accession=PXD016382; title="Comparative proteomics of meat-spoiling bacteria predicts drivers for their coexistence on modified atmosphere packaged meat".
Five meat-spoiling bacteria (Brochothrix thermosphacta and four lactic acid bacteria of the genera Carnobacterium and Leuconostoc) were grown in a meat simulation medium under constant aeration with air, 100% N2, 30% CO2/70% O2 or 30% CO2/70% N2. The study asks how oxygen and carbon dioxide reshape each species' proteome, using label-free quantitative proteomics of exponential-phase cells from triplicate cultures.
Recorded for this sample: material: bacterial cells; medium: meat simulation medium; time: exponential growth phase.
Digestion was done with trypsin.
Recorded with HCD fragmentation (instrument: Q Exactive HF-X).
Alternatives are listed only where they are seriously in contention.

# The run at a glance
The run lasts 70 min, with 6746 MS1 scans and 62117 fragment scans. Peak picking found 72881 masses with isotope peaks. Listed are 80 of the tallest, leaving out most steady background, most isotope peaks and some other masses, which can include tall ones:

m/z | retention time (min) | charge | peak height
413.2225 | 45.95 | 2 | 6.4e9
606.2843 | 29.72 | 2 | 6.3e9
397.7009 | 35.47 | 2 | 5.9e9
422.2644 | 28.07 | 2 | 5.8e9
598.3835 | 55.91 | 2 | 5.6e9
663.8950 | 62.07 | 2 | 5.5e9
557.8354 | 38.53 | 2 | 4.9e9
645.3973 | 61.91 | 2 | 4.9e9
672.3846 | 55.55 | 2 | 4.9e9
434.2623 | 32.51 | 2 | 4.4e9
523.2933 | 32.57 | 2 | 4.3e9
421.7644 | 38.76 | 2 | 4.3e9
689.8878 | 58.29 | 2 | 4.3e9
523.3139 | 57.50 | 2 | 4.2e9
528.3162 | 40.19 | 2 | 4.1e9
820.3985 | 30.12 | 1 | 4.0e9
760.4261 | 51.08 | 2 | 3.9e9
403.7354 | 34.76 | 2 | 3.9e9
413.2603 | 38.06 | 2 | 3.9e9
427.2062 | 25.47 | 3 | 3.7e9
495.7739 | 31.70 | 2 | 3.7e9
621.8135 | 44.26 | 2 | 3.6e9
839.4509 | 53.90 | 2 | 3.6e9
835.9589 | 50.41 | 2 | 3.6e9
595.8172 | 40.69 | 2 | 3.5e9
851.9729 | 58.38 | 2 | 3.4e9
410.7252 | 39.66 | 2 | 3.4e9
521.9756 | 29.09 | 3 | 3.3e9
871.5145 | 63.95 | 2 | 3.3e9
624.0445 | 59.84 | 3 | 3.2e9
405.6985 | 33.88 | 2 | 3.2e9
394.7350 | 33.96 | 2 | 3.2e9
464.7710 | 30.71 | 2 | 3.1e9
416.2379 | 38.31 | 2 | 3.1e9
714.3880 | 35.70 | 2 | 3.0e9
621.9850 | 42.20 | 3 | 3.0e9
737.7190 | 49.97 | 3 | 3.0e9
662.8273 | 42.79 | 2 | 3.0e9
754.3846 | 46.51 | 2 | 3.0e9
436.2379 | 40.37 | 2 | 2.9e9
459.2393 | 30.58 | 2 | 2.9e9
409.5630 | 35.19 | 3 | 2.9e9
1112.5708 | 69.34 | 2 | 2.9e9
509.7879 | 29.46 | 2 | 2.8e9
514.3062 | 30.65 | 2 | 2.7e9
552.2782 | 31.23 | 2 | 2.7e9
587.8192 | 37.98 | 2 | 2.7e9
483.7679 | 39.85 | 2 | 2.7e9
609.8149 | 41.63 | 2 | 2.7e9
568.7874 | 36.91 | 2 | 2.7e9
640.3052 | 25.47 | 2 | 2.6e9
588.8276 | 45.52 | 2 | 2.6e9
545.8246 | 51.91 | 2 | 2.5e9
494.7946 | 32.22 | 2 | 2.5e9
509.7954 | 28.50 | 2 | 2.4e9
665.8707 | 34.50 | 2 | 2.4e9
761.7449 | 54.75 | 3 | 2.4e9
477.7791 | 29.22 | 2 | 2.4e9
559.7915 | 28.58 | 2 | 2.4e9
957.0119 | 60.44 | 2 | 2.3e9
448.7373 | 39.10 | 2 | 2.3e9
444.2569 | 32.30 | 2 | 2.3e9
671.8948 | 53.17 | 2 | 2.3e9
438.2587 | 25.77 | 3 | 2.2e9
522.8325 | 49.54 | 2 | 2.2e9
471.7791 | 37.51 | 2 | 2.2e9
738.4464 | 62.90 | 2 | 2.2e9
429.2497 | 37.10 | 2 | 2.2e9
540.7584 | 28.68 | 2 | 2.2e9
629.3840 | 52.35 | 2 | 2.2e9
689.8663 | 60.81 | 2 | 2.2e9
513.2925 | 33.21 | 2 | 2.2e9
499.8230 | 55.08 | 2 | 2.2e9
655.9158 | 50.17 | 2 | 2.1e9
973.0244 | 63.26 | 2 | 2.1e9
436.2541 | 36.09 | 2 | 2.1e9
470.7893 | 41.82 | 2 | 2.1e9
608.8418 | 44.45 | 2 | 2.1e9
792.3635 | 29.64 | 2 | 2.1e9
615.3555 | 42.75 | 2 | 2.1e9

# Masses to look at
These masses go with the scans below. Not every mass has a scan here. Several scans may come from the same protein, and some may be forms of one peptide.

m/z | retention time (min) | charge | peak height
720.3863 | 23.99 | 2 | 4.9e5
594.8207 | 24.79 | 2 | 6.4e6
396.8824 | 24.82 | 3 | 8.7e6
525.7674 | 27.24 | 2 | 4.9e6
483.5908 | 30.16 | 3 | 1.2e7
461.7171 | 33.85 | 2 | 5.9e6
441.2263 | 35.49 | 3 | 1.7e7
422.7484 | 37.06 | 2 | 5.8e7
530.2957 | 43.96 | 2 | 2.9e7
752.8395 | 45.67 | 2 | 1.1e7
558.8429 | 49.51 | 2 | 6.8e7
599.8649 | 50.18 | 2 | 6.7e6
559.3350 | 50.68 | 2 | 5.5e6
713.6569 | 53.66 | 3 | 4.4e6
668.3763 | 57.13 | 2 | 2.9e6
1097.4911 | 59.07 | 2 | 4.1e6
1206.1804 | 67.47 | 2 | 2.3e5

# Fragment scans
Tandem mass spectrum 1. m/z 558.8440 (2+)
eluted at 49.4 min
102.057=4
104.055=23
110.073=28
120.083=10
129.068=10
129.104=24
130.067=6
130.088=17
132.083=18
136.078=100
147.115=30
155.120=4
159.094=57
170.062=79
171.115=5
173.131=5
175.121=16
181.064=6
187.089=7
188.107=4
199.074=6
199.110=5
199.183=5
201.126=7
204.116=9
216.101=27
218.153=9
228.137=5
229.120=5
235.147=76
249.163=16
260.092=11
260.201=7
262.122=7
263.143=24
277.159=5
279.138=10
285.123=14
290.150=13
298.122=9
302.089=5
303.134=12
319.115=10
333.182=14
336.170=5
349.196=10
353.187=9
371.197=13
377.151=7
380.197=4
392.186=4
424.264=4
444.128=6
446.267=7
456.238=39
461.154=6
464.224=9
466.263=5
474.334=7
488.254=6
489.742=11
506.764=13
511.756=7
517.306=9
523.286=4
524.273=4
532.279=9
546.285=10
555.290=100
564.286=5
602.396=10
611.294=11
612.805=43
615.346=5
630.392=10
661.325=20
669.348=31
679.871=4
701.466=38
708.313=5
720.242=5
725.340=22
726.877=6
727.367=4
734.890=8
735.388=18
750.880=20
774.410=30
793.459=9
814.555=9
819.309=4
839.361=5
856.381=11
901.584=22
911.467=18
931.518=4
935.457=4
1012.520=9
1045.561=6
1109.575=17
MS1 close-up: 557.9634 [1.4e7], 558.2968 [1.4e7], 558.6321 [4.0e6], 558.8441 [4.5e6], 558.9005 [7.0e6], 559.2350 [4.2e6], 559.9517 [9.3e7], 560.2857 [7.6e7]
Assignment: TNSIVQTIIK (fairly high)
Source protein: Glycosyltransferase family 2 protein (CKN69_00245, A0A2R7ZXP6)
What each peak is: 701.466 -> y6, 147.115 -> y1, 216.101 -> b2, 129.104 -> y1-H2O, 901.584 -> y8, 130.088 -> y1-NH3, 285.123 -> b3-H2O, 303.134 -> b3, 602.396 -> y5, 814.555 -> y7, 260.201 -> y2, 474.334 -> y4, 199.074 -> b2-NH3, 188.107 -> a2, 727.367 -> b7-NH3
Likely co-fragmented peptide: WQEAINHYLALGEK (3+, m/z 557.96): 333.182 -> y3, 446.267 -> y4, 517.306 -> y5, 630.392 -> y6, 793.459 -> y7

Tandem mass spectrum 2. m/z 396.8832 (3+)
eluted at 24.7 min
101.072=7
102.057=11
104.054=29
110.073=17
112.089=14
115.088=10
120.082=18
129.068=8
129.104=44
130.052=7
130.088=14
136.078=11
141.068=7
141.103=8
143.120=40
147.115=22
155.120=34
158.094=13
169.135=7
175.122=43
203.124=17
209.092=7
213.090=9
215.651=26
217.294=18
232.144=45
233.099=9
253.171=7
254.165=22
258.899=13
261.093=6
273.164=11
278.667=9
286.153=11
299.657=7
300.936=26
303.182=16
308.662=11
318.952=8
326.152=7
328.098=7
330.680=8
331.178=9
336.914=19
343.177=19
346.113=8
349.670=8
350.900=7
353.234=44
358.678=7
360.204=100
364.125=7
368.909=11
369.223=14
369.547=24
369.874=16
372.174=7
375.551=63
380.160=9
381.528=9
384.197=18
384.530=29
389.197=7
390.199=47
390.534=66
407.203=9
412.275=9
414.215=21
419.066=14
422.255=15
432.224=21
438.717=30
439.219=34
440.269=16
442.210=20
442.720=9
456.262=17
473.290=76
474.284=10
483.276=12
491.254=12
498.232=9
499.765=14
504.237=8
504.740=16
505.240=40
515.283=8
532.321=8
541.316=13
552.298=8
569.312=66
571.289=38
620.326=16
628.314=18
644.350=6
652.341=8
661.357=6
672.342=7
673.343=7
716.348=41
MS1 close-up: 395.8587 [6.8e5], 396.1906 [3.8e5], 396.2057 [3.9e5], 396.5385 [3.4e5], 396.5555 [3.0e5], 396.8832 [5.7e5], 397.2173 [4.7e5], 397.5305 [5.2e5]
Assignment: RPVSEM(ox)IQGR (high)
Source protein: Glycosyltransferase family 2 protein (CKN69_00245, A0A2R7ZXP6)
What each peak is: 360.204 -> y3, 473.290 -> y4, 569.312 -> b5, 375.551 -> precursor-CH4SO+++, 232.144 -> y2, 353.234 -> b3, 175.122 -> y1, 716.348 -> b6, 104.054 -> Imm-M, 254.165 -> b2, 343.177 -> y3-NH3, 456.262 -> y4-NH3, 440.269 -> b4, 620.326 -> y5, 422.255 -> b4-H2O, 112.089 -> Imm-R-NH3, 541.316 -> a5, 158.094 -> y1-NH3, 102.057 -> Imm-E, 412.275 -> a4, 349.670 -> b6-H2O++, 346.113 -> int. SEM(ox)-H2O, 101.072 -> Imm-Q, 358.678 -> b6++, 364.125 -> int. SEM(ox)

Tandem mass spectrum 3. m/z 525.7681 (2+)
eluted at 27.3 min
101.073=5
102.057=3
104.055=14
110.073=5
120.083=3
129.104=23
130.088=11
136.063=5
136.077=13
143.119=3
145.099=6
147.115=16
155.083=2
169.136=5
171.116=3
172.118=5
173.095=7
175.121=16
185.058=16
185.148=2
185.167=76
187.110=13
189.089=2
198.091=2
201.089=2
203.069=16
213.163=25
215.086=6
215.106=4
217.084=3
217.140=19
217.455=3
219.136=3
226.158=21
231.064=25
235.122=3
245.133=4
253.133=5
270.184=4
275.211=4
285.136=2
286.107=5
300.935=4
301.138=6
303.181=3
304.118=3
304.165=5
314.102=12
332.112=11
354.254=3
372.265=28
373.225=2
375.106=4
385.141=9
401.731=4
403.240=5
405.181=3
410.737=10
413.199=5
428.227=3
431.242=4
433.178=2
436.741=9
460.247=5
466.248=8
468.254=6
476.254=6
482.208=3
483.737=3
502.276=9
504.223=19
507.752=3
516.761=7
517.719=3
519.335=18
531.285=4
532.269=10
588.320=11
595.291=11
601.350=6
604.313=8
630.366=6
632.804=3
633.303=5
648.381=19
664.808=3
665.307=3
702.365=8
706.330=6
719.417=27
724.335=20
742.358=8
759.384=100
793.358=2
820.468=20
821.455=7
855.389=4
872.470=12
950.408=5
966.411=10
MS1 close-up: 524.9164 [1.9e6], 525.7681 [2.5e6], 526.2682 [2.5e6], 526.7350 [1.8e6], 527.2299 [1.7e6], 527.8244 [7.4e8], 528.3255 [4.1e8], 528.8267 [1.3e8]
Assignment: DDTAEFPKK (high)
Source protein: Glycosyltransferase family 2 protein (CKN69_00245, A0A2R7ZXP6)
What each peak is: 372.265 -> y3, 719.417 -> y6, 231.064 -> b2, 129.104 -> y1-H2O, 820.468 -> y7, 648.381 -> y5, 519.335 -> y4, 203.069 -> a2, 147.115 -> y1, 314.102 -> b3-H2O, 332.112 -> b3, 130.088 -> y1-NH3, 410.737 -> y7++, 385.141 -> b4-H2O, 502.276 -> int. EFPK, 516.761 -> precursor-H2O++, 630.366 -> y5-H2O, 468.254 -> y8++, 401.731 -> y7-H2O++, 275.211 -> y2, 120.083 -> Imm-F, 102.057 -> Imm-E, 304.118 -> a3, 354.254 -> y3-H2O, 373.225 -> int. FPK

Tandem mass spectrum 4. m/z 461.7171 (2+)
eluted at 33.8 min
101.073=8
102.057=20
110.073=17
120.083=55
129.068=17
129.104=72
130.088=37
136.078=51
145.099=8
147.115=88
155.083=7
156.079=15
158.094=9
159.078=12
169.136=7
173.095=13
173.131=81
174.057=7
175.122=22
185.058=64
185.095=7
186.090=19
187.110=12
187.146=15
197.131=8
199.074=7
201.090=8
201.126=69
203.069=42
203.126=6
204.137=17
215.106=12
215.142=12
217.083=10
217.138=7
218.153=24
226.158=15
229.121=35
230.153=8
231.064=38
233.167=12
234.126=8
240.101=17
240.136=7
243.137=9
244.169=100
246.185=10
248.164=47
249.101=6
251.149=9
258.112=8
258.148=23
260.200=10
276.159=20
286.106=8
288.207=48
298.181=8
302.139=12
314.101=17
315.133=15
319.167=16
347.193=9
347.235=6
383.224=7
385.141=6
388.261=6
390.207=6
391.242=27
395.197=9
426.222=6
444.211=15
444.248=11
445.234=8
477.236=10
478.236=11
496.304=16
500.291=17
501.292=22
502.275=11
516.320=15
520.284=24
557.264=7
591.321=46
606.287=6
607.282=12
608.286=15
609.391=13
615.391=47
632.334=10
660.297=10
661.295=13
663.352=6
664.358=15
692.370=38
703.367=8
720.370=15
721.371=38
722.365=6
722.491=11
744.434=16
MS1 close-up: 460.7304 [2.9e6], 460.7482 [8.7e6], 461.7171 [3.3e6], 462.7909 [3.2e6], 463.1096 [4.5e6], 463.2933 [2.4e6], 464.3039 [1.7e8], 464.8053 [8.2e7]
Against scan 3, this peptide measures about 128.10 Da lighter. The peaks in common include scan 3's b2 and y1. Shifted by that mass: scan 3's y3 to 244.169 (y2 here), y4 to 391.242 (y3 here), y5 to 520.284 (y4 here), y6 to 591.321 (y5 here), y7 to 692.370 (y6 here).
Assignment: DDTAEFPK (high)
Source protein: Glycosyltransferase family 2 protein (CKN69_00245, A0A2R7ZXP6)
What each peak is: 244.169 -> y2, 147.115 -> y1, 129.104 -> y1-H2O, 120.083 -> Imm-F, 591.321 -> y5, 203.069 -> a2, 692.370 -> y6, 231.064 -> b2, 130.088 -> y1-NH3, 391.242 -> y3, 520.284 -> y4, 102.057 -> Imm-E, 314.101 -> b3-H2O, 226.158 -> y2-H2O, 302.139 -> int. TAE, 502.275 -> y4-H2O, 395.197 -> y7-H2O++, 385.141 -> b4-H2O

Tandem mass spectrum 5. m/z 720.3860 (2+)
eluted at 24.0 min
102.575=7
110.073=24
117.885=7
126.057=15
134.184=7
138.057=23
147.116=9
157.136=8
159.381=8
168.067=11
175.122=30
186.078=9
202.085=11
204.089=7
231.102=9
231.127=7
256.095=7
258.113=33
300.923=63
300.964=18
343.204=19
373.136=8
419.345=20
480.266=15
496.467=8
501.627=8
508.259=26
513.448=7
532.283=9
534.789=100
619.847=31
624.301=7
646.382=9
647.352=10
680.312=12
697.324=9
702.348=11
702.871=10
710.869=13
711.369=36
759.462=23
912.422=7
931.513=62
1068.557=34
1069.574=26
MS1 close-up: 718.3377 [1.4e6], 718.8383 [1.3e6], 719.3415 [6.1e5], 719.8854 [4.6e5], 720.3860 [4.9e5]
Assignment: no peptide assigned

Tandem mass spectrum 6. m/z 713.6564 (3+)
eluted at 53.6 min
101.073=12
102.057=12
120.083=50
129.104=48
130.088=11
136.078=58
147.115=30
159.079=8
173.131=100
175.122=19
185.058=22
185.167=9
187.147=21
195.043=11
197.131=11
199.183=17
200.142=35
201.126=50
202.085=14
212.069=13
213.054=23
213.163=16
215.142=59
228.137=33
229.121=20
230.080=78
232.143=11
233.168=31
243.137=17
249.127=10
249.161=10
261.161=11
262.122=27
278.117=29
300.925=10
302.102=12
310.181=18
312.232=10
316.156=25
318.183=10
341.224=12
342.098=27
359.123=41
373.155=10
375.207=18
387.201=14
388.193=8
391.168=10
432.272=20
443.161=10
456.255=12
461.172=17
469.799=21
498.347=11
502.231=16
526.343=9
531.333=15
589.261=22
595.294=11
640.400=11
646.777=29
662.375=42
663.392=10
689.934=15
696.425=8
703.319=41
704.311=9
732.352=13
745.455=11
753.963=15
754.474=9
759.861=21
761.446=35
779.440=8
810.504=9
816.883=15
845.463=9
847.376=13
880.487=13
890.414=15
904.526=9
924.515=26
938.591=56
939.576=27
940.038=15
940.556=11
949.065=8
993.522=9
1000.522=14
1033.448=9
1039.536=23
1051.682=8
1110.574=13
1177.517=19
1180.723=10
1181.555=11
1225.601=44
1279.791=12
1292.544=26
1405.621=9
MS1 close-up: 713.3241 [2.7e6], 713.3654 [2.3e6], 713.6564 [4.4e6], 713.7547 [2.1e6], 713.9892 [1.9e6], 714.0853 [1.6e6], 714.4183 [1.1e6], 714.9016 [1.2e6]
Assignment: DNEFNLIDGSWDHYNGNK as its M+1 isotope (high)
Source protein: Glycosyltransferase family 2 protein (CKN69_00245, A0A2R7ZXP6)
What each peak is: 230.080 -> b2, 136.078 -> Imm-Y, 120.083 -> Imm-F, 129.104 -> y1-H2O, 703.319 -> y12++, 359.123 -> b3, 147.115 -> y1, 646.777 -> y11++, 342.098 -> b3-NH3, 1292.544 -> y11, 213.054 -> b2-NH3, 589.261 -> y10++, 759.861 -> y13++, 1177.517 -> y10, 375.207 -> int. FNL, 890.414 -> y15++, 816.883 -> y14++, 202.085 -> a2, 212.069 -> b2-H2O, 732.352 -> y6, 847.376 -> y7, 341.224 -> int. NLI, 102.057 -> Imm-E, 595.294 -> y5, 130.088 -> y1-NH3, 261.161 -> y2, 373.155 -> int. NEF-H2O, 318.183 -> y3, 391.168 -> int. NEF, 1405.621 -> y12, 1033.448 -> y8

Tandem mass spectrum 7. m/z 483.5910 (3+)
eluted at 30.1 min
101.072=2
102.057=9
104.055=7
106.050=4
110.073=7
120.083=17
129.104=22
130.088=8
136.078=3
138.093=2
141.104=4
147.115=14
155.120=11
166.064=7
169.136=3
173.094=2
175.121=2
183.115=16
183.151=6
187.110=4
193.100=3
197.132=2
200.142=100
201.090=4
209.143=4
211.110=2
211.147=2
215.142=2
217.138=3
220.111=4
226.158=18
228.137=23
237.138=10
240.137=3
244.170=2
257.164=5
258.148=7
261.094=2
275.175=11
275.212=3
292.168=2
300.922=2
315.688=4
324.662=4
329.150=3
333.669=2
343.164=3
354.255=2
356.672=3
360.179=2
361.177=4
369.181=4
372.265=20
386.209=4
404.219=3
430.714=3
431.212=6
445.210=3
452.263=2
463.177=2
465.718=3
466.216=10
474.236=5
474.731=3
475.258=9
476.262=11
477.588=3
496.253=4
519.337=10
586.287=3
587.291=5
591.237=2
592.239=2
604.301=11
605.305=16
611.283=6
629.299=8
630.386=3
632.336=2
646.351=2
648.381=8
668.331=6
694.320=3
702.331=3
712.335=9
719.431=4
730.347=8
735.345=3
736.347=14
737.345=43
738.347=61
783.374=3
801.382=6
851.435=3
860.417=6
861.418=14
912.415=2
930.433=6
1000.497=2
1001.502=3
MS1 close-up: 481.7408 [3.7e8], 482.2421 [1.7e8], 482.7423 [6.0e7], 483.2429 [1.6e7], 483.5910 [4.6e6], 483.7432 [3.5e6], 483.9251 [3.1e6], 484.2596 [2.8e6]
Against scan 3, this peptide measures about 398.23 Da heavier. Recurring here: scan 3's y1, y2, y3, y4 and y5. Shifted by that mass: that scan's b2 to 629.299 (b5 here), b3 to 730.347 (b6 here).
Assignment: ELRDDTAEFPKK (high)
Source protein: Glycosyltransferase family 2 protein (CKN69_00245, A0A2R7ZXP6)
What each peak is: 129.104 -> y1-H2O, 372.265 -> y3, 120.083 -> Imm-F, 147.115 -> y1, 519.337 -> y4, 102.057 -> a1, 712.335 -> b6-H2O, 648.381 -> y5, 730.347 -> b6, 130.088 -> y1-NH3, 629.299 -> b5, 930.433 -> b8, 611.283 -> b5-H2O, 801.382 -> b7, 315.688 -> y5-H2O++, 783.374 -> b7-H2O, 275.212 -> y2, 477.588 -> precursor-H2O+++, 465.718 -> b8++, 356.672 -> b6-H2O++, 354.255 -> y3-H2O, 215.142 -> a2, 912.415 -> b8-H2O

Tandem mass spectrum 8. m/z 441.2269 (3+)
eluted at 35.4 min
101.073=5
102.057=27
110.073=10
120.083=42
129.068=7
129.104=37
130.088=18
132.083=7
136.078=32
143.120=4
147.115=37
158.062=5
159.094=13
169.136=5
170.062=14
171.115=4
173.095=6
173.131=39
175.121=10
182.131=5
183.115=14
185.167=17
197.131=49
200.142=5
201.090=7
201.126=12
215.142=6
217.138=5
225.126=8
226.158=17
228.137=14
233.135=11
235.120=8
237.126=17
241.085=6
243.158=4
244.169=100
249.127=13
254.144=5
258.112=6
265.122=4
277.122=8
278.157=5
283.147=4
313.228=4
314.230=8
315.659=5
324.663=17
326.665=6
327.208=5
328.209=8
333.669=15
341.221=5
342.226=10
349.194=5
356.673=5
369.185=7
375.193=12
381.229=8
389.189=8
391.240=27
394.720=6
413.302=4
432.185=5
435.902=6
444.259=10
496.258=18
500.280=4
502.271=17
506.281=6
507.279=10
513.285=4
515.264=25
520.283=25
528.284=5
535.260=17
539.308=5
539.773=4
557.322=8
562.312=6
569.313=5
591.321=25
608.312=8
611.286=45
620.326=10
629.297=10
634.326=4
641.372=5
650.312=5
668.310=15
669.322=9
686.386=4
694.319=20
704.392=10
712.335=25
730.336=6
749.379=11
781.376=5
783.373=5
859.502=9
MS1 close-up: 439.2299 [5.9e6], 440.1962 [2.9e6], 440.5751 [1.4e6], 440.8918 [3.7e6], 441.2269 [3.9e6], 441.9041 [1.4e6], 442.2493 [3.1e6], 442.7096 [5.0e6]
Assignment: ELRDDTAEFPK as its M+1 isotope (high)
Source protein: Glycosyltransferase family 2 protein (CKN69_00245, A0A2R7ZXP6)
What each peak is: 244.169 -> y2, 611.286 -> b5-H2O, 120.083 -> Imm-F, 147.115 -> y1, 129.104 -> y1-H2O, 391.240 -> y3, 102.057 -> a1, 520.283 -> y4, 591.321 -> y5, 712.335 -> b6-H2O, 130.088 -> y1-NH3, 496.258 -> b4-H2O, 226.158 -> y2-H2O, 502.271 -> y4-H2O, 249.127 -> b4-NH3++, 629.297 -> b5, 225.126 -> b2-H2O, 381.229 -> b3-H2O, 215.142 -> a2, 783.373 -> b7-H2O, 356.673 -> b6-H2O++, 539.773 -> y9++

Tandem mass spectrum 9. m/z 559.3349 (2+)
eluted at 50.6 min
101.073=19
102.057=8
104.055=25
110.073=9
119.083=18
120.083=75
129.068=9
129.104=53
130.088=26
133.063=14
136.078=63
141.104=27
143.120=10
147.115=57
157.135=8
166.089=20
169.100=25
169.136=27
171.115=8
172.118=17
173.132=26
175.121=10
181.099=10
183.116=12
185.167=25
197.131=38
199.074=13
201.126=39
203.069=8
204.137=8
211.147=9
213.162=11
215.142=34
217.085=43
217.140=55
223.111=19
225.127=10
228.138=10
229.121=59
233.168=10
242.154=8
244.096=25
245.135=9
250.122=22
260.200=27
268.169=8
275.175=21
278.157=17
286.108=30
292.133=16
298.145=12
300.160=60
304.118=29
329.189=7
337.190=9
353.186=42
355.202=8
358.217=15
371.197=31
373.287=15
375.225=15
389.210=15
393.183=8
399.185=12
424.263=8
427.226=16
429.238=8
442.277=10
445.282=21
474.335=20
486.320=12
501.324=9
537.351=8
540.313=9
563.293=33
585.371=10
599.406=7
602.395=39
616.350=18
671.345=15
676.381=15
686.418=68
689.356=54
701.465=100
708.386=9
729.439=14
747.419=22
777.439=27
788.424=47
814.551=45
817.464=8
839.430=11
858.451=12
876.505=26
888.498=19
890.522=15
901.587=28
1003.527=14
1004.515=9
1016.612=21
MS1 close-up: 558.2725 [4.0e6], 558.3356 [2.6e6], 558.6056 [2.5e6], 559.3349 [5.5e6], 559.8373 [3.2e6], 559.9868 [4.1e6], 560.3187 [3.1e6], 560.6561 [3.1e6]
Against scan 1, this peptide measures about 0.98 Da heavier. The peaks in common include that scan's y1, y2, y4, y5, y6, y7 and y8. Moved by the same mass: that scan's b2 to 217.085, b3 to 304.118.
Assignment: TN(deam)SIVQTIIK (high)
Source protein: Glycosyltransferase family 2 protein (CKN69_00245, A0A2R7ZXP6)
What each peak is: 701.465 -> y6, 147.115 -> y1, 129.104 -> y1-H2O, 814.551 -> y7, 217.085 -> b2, 602.395 -> y5, 286.108 -> b3-H2O, 304.118 -> b3, 901.587 -> y8, 260.200 -> y2, 130.088 -> y1-NH3, 1016.612 -> y9, 474.335 -> y4, 101.073 -> Imm-Q, 373.287 -> y3, 199.074 -> b2-H2O, 585.371 -> y5-NH3, 329.189 -> int. VQT

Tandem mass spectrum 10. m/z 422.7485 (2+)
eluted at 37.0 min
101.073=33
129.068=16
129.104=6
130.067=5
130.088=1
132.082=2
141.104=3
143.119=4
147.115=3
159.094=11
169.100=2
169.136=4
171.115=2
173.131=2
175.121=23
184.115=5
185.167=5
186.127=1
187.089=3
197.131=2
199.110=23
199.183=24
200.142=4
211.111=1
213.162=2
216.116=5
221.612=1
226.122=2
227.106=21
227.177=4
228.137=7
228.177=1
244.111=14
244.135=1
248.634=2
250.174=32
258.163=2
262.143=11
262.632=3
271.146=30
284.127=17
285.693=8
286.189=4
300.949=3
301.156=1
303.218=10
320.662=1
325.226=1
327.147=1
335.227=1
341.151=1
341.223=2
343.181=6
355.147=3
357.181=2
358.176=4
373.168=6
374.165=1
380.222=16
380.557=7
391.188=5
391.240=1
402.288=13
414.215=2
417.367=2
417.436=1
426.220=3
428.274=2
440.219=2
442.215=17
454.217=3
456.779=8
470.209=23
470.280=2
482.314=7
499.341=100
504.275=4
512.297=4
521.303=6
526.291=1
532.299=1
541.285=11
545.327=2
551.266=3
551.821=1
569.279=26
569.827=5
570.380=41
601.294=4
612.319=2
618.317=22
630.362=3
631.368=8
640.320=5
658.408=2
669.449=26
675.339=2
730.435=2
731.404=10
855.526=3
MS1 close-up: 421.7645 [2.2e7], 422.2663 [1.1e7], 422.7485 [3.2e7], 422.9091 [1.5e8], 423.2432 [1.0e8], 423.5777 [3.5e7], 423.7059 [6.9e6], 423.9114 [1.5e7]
Assignment: IINLEDK (fairly high)
Source protein: Glycosyltransferase family 2 protein (CKN69_00245, A0A2R7ZXP6)
What each peak is: 199.183 -> a2, 618.317 -> y5, 262.143 -> y2, 731.404 -> y6, 129.104 -> y1-H2O, 391.188 -> y3, 601.294 -> y5-NH3, 227.177 -> b2, 504.275 -> y4, 147.115 -> y1, 341.223 -> b3, 374.165 -> y3-NH3, 244.135 -> y2-H2O, 130.088 -> y1-NH3
Likely co-fragmented peptide: GAPEGWVAPVKR (3+, m/z 422.91): 129.068 -> b2, 175.121 -> y1, 226.122 -> b3, 303.218 -> y2, 402.288 -> y3, 499.341 -> y4, 570.380 -> y5, 669.449 -> y6, 855.526 -> y7

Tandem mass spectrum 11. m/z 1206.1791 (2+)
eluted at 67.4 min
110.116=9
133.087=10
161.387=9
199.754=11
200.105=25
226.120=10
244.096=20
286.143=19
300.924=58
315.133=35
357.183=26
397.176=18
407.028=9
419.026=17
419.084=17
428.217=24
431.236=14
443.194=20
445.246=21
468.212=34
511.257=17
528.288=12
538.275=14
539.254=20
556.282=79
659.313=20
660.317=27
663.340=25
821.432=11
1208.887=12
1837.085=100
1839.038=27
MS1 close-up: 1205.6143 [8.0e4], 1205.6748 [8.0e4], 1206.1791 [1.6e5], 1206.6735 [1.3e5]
Assignment: not identified

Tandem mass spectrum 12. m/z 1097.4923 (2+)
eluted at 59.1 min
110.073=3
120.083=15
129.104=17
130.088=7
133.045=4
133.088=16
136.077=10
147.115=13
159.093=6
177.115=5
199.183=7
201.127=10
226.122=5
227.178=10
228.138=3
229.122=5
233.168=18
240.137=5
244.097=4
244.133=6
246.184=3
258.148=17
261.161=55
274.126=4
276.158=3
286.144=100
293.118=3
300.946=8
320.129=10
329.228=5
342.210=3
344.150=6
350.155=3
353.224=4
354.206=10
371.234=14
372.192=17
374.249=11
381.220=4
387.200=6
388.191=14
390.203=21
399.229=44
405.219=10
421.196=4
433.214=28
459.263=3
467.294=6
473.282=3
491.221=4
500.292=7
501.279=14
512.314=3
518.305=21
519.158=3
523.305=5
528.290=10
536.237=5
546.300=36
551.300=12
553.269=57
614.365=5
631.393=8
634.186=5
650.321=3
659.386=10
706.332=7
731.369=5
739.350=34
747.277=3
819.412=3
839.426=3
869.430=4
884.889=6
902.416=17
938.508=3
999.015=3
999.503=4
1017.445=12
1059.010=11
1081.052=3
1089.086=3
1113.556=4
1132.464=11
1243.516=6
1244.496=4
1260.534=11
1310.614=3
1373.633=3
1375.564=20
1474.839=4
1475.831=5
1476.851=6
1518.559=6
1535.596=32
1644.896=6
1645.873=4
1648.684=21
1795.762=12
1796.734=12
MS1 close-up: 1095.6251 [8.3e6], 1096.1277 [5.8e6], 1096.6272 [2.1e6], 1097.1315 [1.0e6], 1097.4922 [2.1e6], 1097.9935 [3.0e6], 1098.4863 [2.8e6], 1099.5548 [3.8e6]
Assignment: GDILFLC(cam)DQDDYWYENK (high)
Source protein: Glycosyltransferase family 2 protein (CKN69_00245, A0A2R7ZXP6)
What each peak is: 286.144 -> b3, 553.269 -> y4, 261.161 -> y2, 399.229 -> b4, 546.300 -> b5, 739.350 -> y5, 1535.596 -> y11, 1648.684 -> y12, 390.203 -> y3, 518.305 -> a5, 1375.564 -> y10, 129.104 -> y1-H2O, 902.416 -> y6, 258.148 -> a3, 372.192 -> y3-H2O, 120.083 -> Imm-F, 371.234 -> a4, 147.115 -> y1, 1017.445 -> y7, 1795.762 -> y13, 1132.464 -> y8, 374.249 -> int. ILF, 1260.534 -> y9, 201.127 -> int. DI-CO, 528.290 -> b5-H2O, 659.386 -> b6, 136.077 -> Imm-Y, 227.178 -> int. IL, 631.393 -> a6, 199.183 -> int. IL-CO, 130.088 -> y1-NH3, 1243.516 -> y9-NH3, 244.133 -> y2-NH3, 1518.559 -> y11-NH3, 159.093 -> Imm-W, 229.122 -> int. DI, 381.220 -> b4-H2O, 133.045 -> Imm-C(cam), 244.097 -> int. DQ, 421.196 -> int. FLC(cam), 274.126 -> int. LC(cam), 519.158 -> int. C(cam)DQD, 350.155 -> int. YW, 293.118 -> int. YE, 819.412 -> b7

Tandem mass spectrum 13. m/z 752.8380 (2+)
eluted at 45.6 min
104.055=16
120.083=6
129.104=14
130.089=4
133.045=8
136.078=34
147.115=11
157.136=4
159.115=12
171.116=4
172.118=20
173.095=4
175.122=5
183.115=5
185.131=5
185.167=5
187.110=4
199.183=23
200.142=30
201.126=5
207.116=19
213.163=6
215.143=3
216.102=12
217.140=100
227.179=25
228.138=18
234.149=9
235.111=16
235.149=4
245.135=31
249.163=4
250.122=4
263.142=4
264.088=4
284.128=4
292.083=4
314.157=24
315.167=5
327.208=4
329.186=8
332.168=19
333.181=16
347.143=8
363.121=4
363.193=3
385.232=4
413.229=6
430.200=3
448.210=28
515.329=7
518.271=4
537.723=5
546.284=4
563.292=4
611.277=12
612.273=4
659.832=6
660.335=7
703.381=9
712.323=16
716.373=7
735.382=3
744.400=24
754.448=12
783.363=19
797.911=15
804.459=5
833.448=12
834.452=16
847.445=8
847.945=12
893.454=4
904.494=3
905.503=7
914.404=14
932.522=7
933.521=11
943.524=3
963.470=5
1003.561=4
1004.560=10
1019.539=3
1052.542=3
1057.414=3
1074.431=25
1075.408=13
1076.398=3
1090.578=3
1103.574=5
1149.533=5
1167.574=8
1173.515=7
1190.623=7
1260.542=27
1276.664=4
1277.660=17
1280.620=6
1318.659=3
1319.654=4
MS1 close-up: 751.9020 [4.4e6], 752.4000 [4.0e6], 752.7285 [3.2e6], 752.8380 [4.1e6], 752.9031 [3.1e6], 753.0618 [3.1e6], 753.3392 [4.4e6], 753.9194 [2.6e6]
Assignment: MISVC(cam)MATYN(deam)GEK (high)
Source protein: Glycosyltransferase family 2 protein (CKN69_00245, A0A2R7ZXP6)
What each peak is: 217.140 -> a2, 136.078 -> Imm-Y, 245.135 -> b2, 448.210 -> y4, 1260.542 -> y11, 1074.431 -> y9, 314.157 -> b3-H2O, 783.363 -> y7, 332.168 -> b3, 333.181 -> y3, 104.055 -> Imm-M, 712.323 -> y6, 129.104 -> y1-H2O, 914.404 -> y8, 159.115 -> int. SV-CO, 611.277 -> y5, 147.115 -> y1, 347.143 -> int. SVC(cam), 133.045 -> Imm-C(cam), 1173.515 -> y10, 413.229 -> b4-H2O, 537.723 -> y9++, 201.126 -> int. IS, 183.115 -> int. IS-H2O, 292.083 -> int. C(cam)M, 130.089 -> y1-NH3, 363.121 -> int. C(cam)MA, 187.110 -> int. SV, 173.095 -> int. AT, 264.088 -> int. C(cam)M-CO, 430.200 -> y4-H2O, 1057.414 -> y9-NH3

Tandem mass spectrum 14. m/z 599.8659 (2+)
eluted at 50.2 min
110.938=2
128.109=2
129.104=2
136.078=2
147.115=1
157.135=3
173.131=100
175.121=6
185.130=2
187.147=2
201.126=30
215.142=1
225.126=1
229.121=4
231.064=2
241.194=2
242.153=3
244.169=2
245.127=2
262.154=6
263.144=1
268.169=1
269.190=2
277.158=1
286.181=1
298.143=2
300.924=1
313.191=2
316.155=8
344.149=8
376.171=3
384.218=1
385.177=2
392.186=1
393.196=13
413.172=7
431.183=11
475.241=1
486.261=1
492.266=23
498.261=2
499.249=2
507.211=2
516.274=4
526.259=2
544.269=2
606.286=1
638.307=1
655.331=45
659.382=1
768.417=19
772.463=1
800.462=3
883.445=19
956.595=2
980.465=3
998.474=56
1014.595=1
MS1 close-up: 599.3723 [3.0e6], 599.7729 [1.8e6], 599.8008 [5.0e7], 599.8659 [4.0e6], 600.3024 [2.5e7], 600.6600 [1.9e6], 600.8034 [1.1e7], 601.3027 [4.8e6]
Assignment: AITLSIPGTTPK (fairly high)
Source protein: WxL domain-containing protein (MX635_13045, A0AAW8RGL7)
What each peak is: 157.135 -> a2, 800.462 -> y8, 244.169 -> y2, 185.130 -> b2, 129.104 -> y1-H2O, 286.181 -> b3, 486.261 -> y5-NH3, 147.115 -> y1, 268.169 -> b3-H2O, 1014.595 -> y10
Likely co-fragmented peptide: SLDDLYVMSR (2+, m/z 599.80): 175.121 -> y1, 201.126 -> b2, 262.154 -> y2, 316.155 -> b3, 393.196 -> y3, 431.183 -> b4, 492.266 -> y4, 544.269 -> b5, 655.331 -> y5, 768.417 -> y6, 883.445 -> y7, 998.474 -> y8

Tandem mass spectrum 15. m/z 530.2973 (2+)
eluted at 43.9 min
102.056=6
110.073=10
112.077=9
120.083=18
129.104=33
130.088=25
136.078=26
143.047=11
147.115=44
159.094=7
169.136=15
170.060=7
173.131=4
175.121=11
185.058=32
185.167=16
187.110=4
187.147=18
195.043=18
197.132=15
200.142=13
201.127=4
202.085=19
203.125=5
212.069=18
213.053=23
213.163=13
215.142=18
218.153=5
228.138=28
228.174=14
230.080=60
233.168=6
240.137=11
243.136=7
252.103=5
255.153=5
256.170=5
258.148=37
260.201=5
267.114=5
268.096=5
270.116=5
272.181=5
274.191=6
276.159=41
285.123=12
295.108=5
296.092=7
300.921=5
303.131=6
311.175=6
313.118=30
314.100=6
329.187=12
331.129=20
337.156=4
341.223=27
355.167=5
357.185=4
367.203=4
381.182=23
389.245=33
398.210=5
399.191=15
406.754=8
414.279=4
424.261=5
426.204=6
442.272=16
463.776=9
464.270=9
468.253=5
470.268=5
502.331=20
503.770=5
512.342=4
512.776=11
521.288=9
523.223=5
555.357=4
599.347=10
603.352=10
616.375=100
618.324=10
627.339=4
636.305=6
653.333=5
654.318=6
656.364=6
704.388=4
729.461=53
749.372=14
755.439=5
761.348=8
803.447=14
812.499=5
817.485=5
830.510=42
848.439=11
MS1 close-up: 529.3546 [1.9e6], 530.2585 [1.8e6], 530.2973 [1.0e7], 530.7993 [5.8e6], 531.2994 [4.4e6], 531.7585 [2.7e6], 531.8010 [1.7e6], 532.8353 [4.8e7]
Assignment: DNTINLIEK (high)
Source protein: Glycosyltransferase family 2 protein (CKN69_00245, A0A2R7ZXP6)
What each peak is: 616.375 -> y5, 230.080 -> b2, 729.461 -> y6, 147.115 -> y1, 830.510 -> y7, 276.159 -> y2, 258.148 -> y2-H2O, 129.104 -> y1-H2O, 389.245 -> y3, 313.118 -> b3-H2O, 228.138 -> int. IN, 341.223 -> int. INL, 130.088 -> y1-NH3, 213.053 -> b2-NH3, 502.331 -> y4, 331.129 -> b3, 202.085 -> a2, 187.147 -> int. TI-CO, 215.142 -> int. TI, 212.069 -> b2-H2O, 442.272 -> int. TINL, 197.132 -> int. TI-H2O, 200.142 -> int. IN-CO, 329.187 -> int. NTI, 599.347 -> y5-NH3, 521.288 -> precursor-H2O++, 463.776 -> y8-H2O++, 464.270 -> y8-NH3++, 406.754 -> y7-H2O++, 243.136 -> int. IE, 654.318 -> b6-NH3, 311.175 -> int. NTI-H2O, 314.100 -> b3-NH3, 426.204 -> b4-H2O, 102.056 -> Imm-E, 303.131 -> a3, 653.333 -> b6-H2O, 812.499 -> y7-H2O, 470.268 -> int. NLIE

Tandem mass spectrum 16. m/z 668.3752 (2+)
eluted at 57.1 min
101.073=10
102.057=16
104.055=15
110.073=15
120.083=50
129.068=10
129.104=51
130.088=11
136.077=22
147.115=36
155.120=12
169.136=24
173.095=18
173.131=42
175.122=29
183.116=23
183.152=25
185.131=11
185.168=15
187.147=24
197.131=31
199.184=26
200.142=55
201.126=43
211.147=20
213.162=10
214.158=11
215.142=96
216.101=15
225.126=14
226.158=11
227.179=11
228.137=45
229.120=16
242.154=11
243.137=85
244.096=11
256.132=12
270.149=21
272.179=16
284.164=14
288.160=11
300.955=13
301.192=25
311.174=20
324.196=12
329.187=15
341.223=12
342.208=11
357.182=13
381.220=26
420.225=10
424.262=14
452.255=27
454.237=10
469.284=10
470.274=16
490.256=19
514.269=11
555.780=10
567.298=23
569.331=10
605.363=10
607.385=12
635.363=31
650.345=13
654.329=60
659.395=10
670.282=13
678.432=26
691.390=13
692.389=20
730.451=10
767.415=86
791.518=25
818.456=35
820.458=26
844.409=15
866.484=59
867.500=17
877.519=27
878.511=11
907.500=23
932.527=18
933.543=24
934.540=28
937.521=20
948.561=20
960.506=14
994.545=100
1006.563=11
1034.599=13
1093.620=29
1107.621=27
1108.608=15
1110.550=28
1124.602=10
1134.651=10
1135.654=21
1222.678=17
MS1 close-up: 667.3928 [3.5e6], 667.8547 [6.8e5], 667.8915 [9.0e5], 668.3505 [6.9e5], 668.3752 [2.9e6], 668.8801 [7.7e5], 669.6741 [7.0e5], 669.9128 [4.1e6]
Assignment: ELVGAVLSFTSGR (high)
Source protein: WxL domain-containing protein (MX635_13045, A0AAW8RGL7)
What each peak is: 994.545 -> y10, 215.142 -> a2, 767.415 -> y7, 243.137 -> b2, 654.329 -> y6, 866.484 -> y8, 120.083 -> Imm-F, 228.137 -> int. VGA, 1093.620 -> y11, 175.122 -> y1, 452.255 -> b5-H2O, 381.220 -> b4-H2O, 567.298 -> y5, 937.521 -> y9, 102.057 -> a1, 225.126 -> b2-H2O, 324.196 -> b3-H2O, 341.223 -> int. LVGA, 342.208 -> b3, 420.225 -> y4, 569.331 -> b6
Likely co-fragmented peptide: ISTNELAAYLIK (2+, m/z 668.39): 147.115 -> y1, 201.126 -> b2, 607.385 -> y5, 678.432 -> y6, 791.518 -> y7, 1034.599 -> y9, 1135.654 -> y10, 1222.678 -> y11

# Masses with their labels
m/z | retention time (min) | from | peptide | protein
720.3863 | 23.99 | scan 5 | no label | -
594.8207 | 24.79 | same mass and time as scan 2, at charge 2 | RPVSEM(ox)IQGR | Glycosyltransferase family 2 protein (A0A2R7ZXP6)
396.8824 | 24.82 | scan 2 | RPVSEM(ox)IQGR | Glycosyltransferase family 2 protein (A0A2R7ZXP6)
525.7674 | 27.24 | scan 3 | DDTAEFPKK | Glycosyltransferase family 2 protein (A0A2R7ZXP6)
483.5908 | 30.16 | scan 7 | ELRDDTAEFPKK | Glycosyltransferase family 2 protein (A0A2R7ZXP6)
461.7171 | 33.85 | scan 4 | DDTAEFPK | Glycosyltransferase family 2 protein (A0A2R7ZXP6)
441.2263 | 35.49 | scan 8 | ELRDDTAEFPK as its M+1 isotope | Glycosyltransferase family 2 protein (A0A2R7ZXP6)
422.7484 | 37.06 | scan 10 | IINLEDK | Glycosyltransferase family 2 protein (A0A2R7ZXP6)
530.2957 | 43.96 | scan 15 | DNTINLIEK | Glycosyltransferase family 2 protein (A0A2R7ZXP6)
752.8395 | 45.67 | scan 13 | MISVC(cam)MATYN(deam)GEK | Glycosyltransferase family 2 protein (A0A2R7ZXP6)
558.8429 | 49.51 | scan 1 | TNSIVQTIIK | Glycosyltransferase family 2 protein (A0A2R7ZXP6)
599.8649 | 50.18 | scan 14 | AITLSIPGTTPK | WxL domain-containing protein (A0AAW8RGL7)
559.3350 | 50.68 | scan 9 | TN(deam)SIVQTIIK | Glycosyltransferase family 2 protein (A0A2R7ZXP6)
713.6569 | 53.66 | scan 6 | DNEFNLIDGSWDHYNGNK as its M+1 isotope | Glycosyltransferase family 2 protein (A0A2R7ZXP6)
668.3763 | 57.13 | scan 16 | ELVGAVLSFTSGR | WxL domain-containing protein (A0AAW8RGL7)
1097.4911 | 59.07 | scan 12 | GDILFLC(cam)DQDDYWYENK | Glycosyltransferase family 2 protein (A0A2R7ZXP6)
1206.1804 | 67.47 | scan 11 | no label | -

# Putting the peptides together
- Scans 1, 2, 3, 4, 6, 7, 8, 9, 10, 12, 13 and 15: 11 peptides of Glycosyltransferase family 2 protein (CKN69_00245, A0A2R7ZXP6). These scans cover residues 1-13, 41-49, 81-97, 122-139, 141-150, 163-174, 193-199 and 215-224 of its 243 residues.
- Scans 14 and 16: 2 peptides of WxL domain-containing protein (MX635_13045, A0AAW8RGL7). These scans cover residues 146-158 and 219-230 of its 255 residues.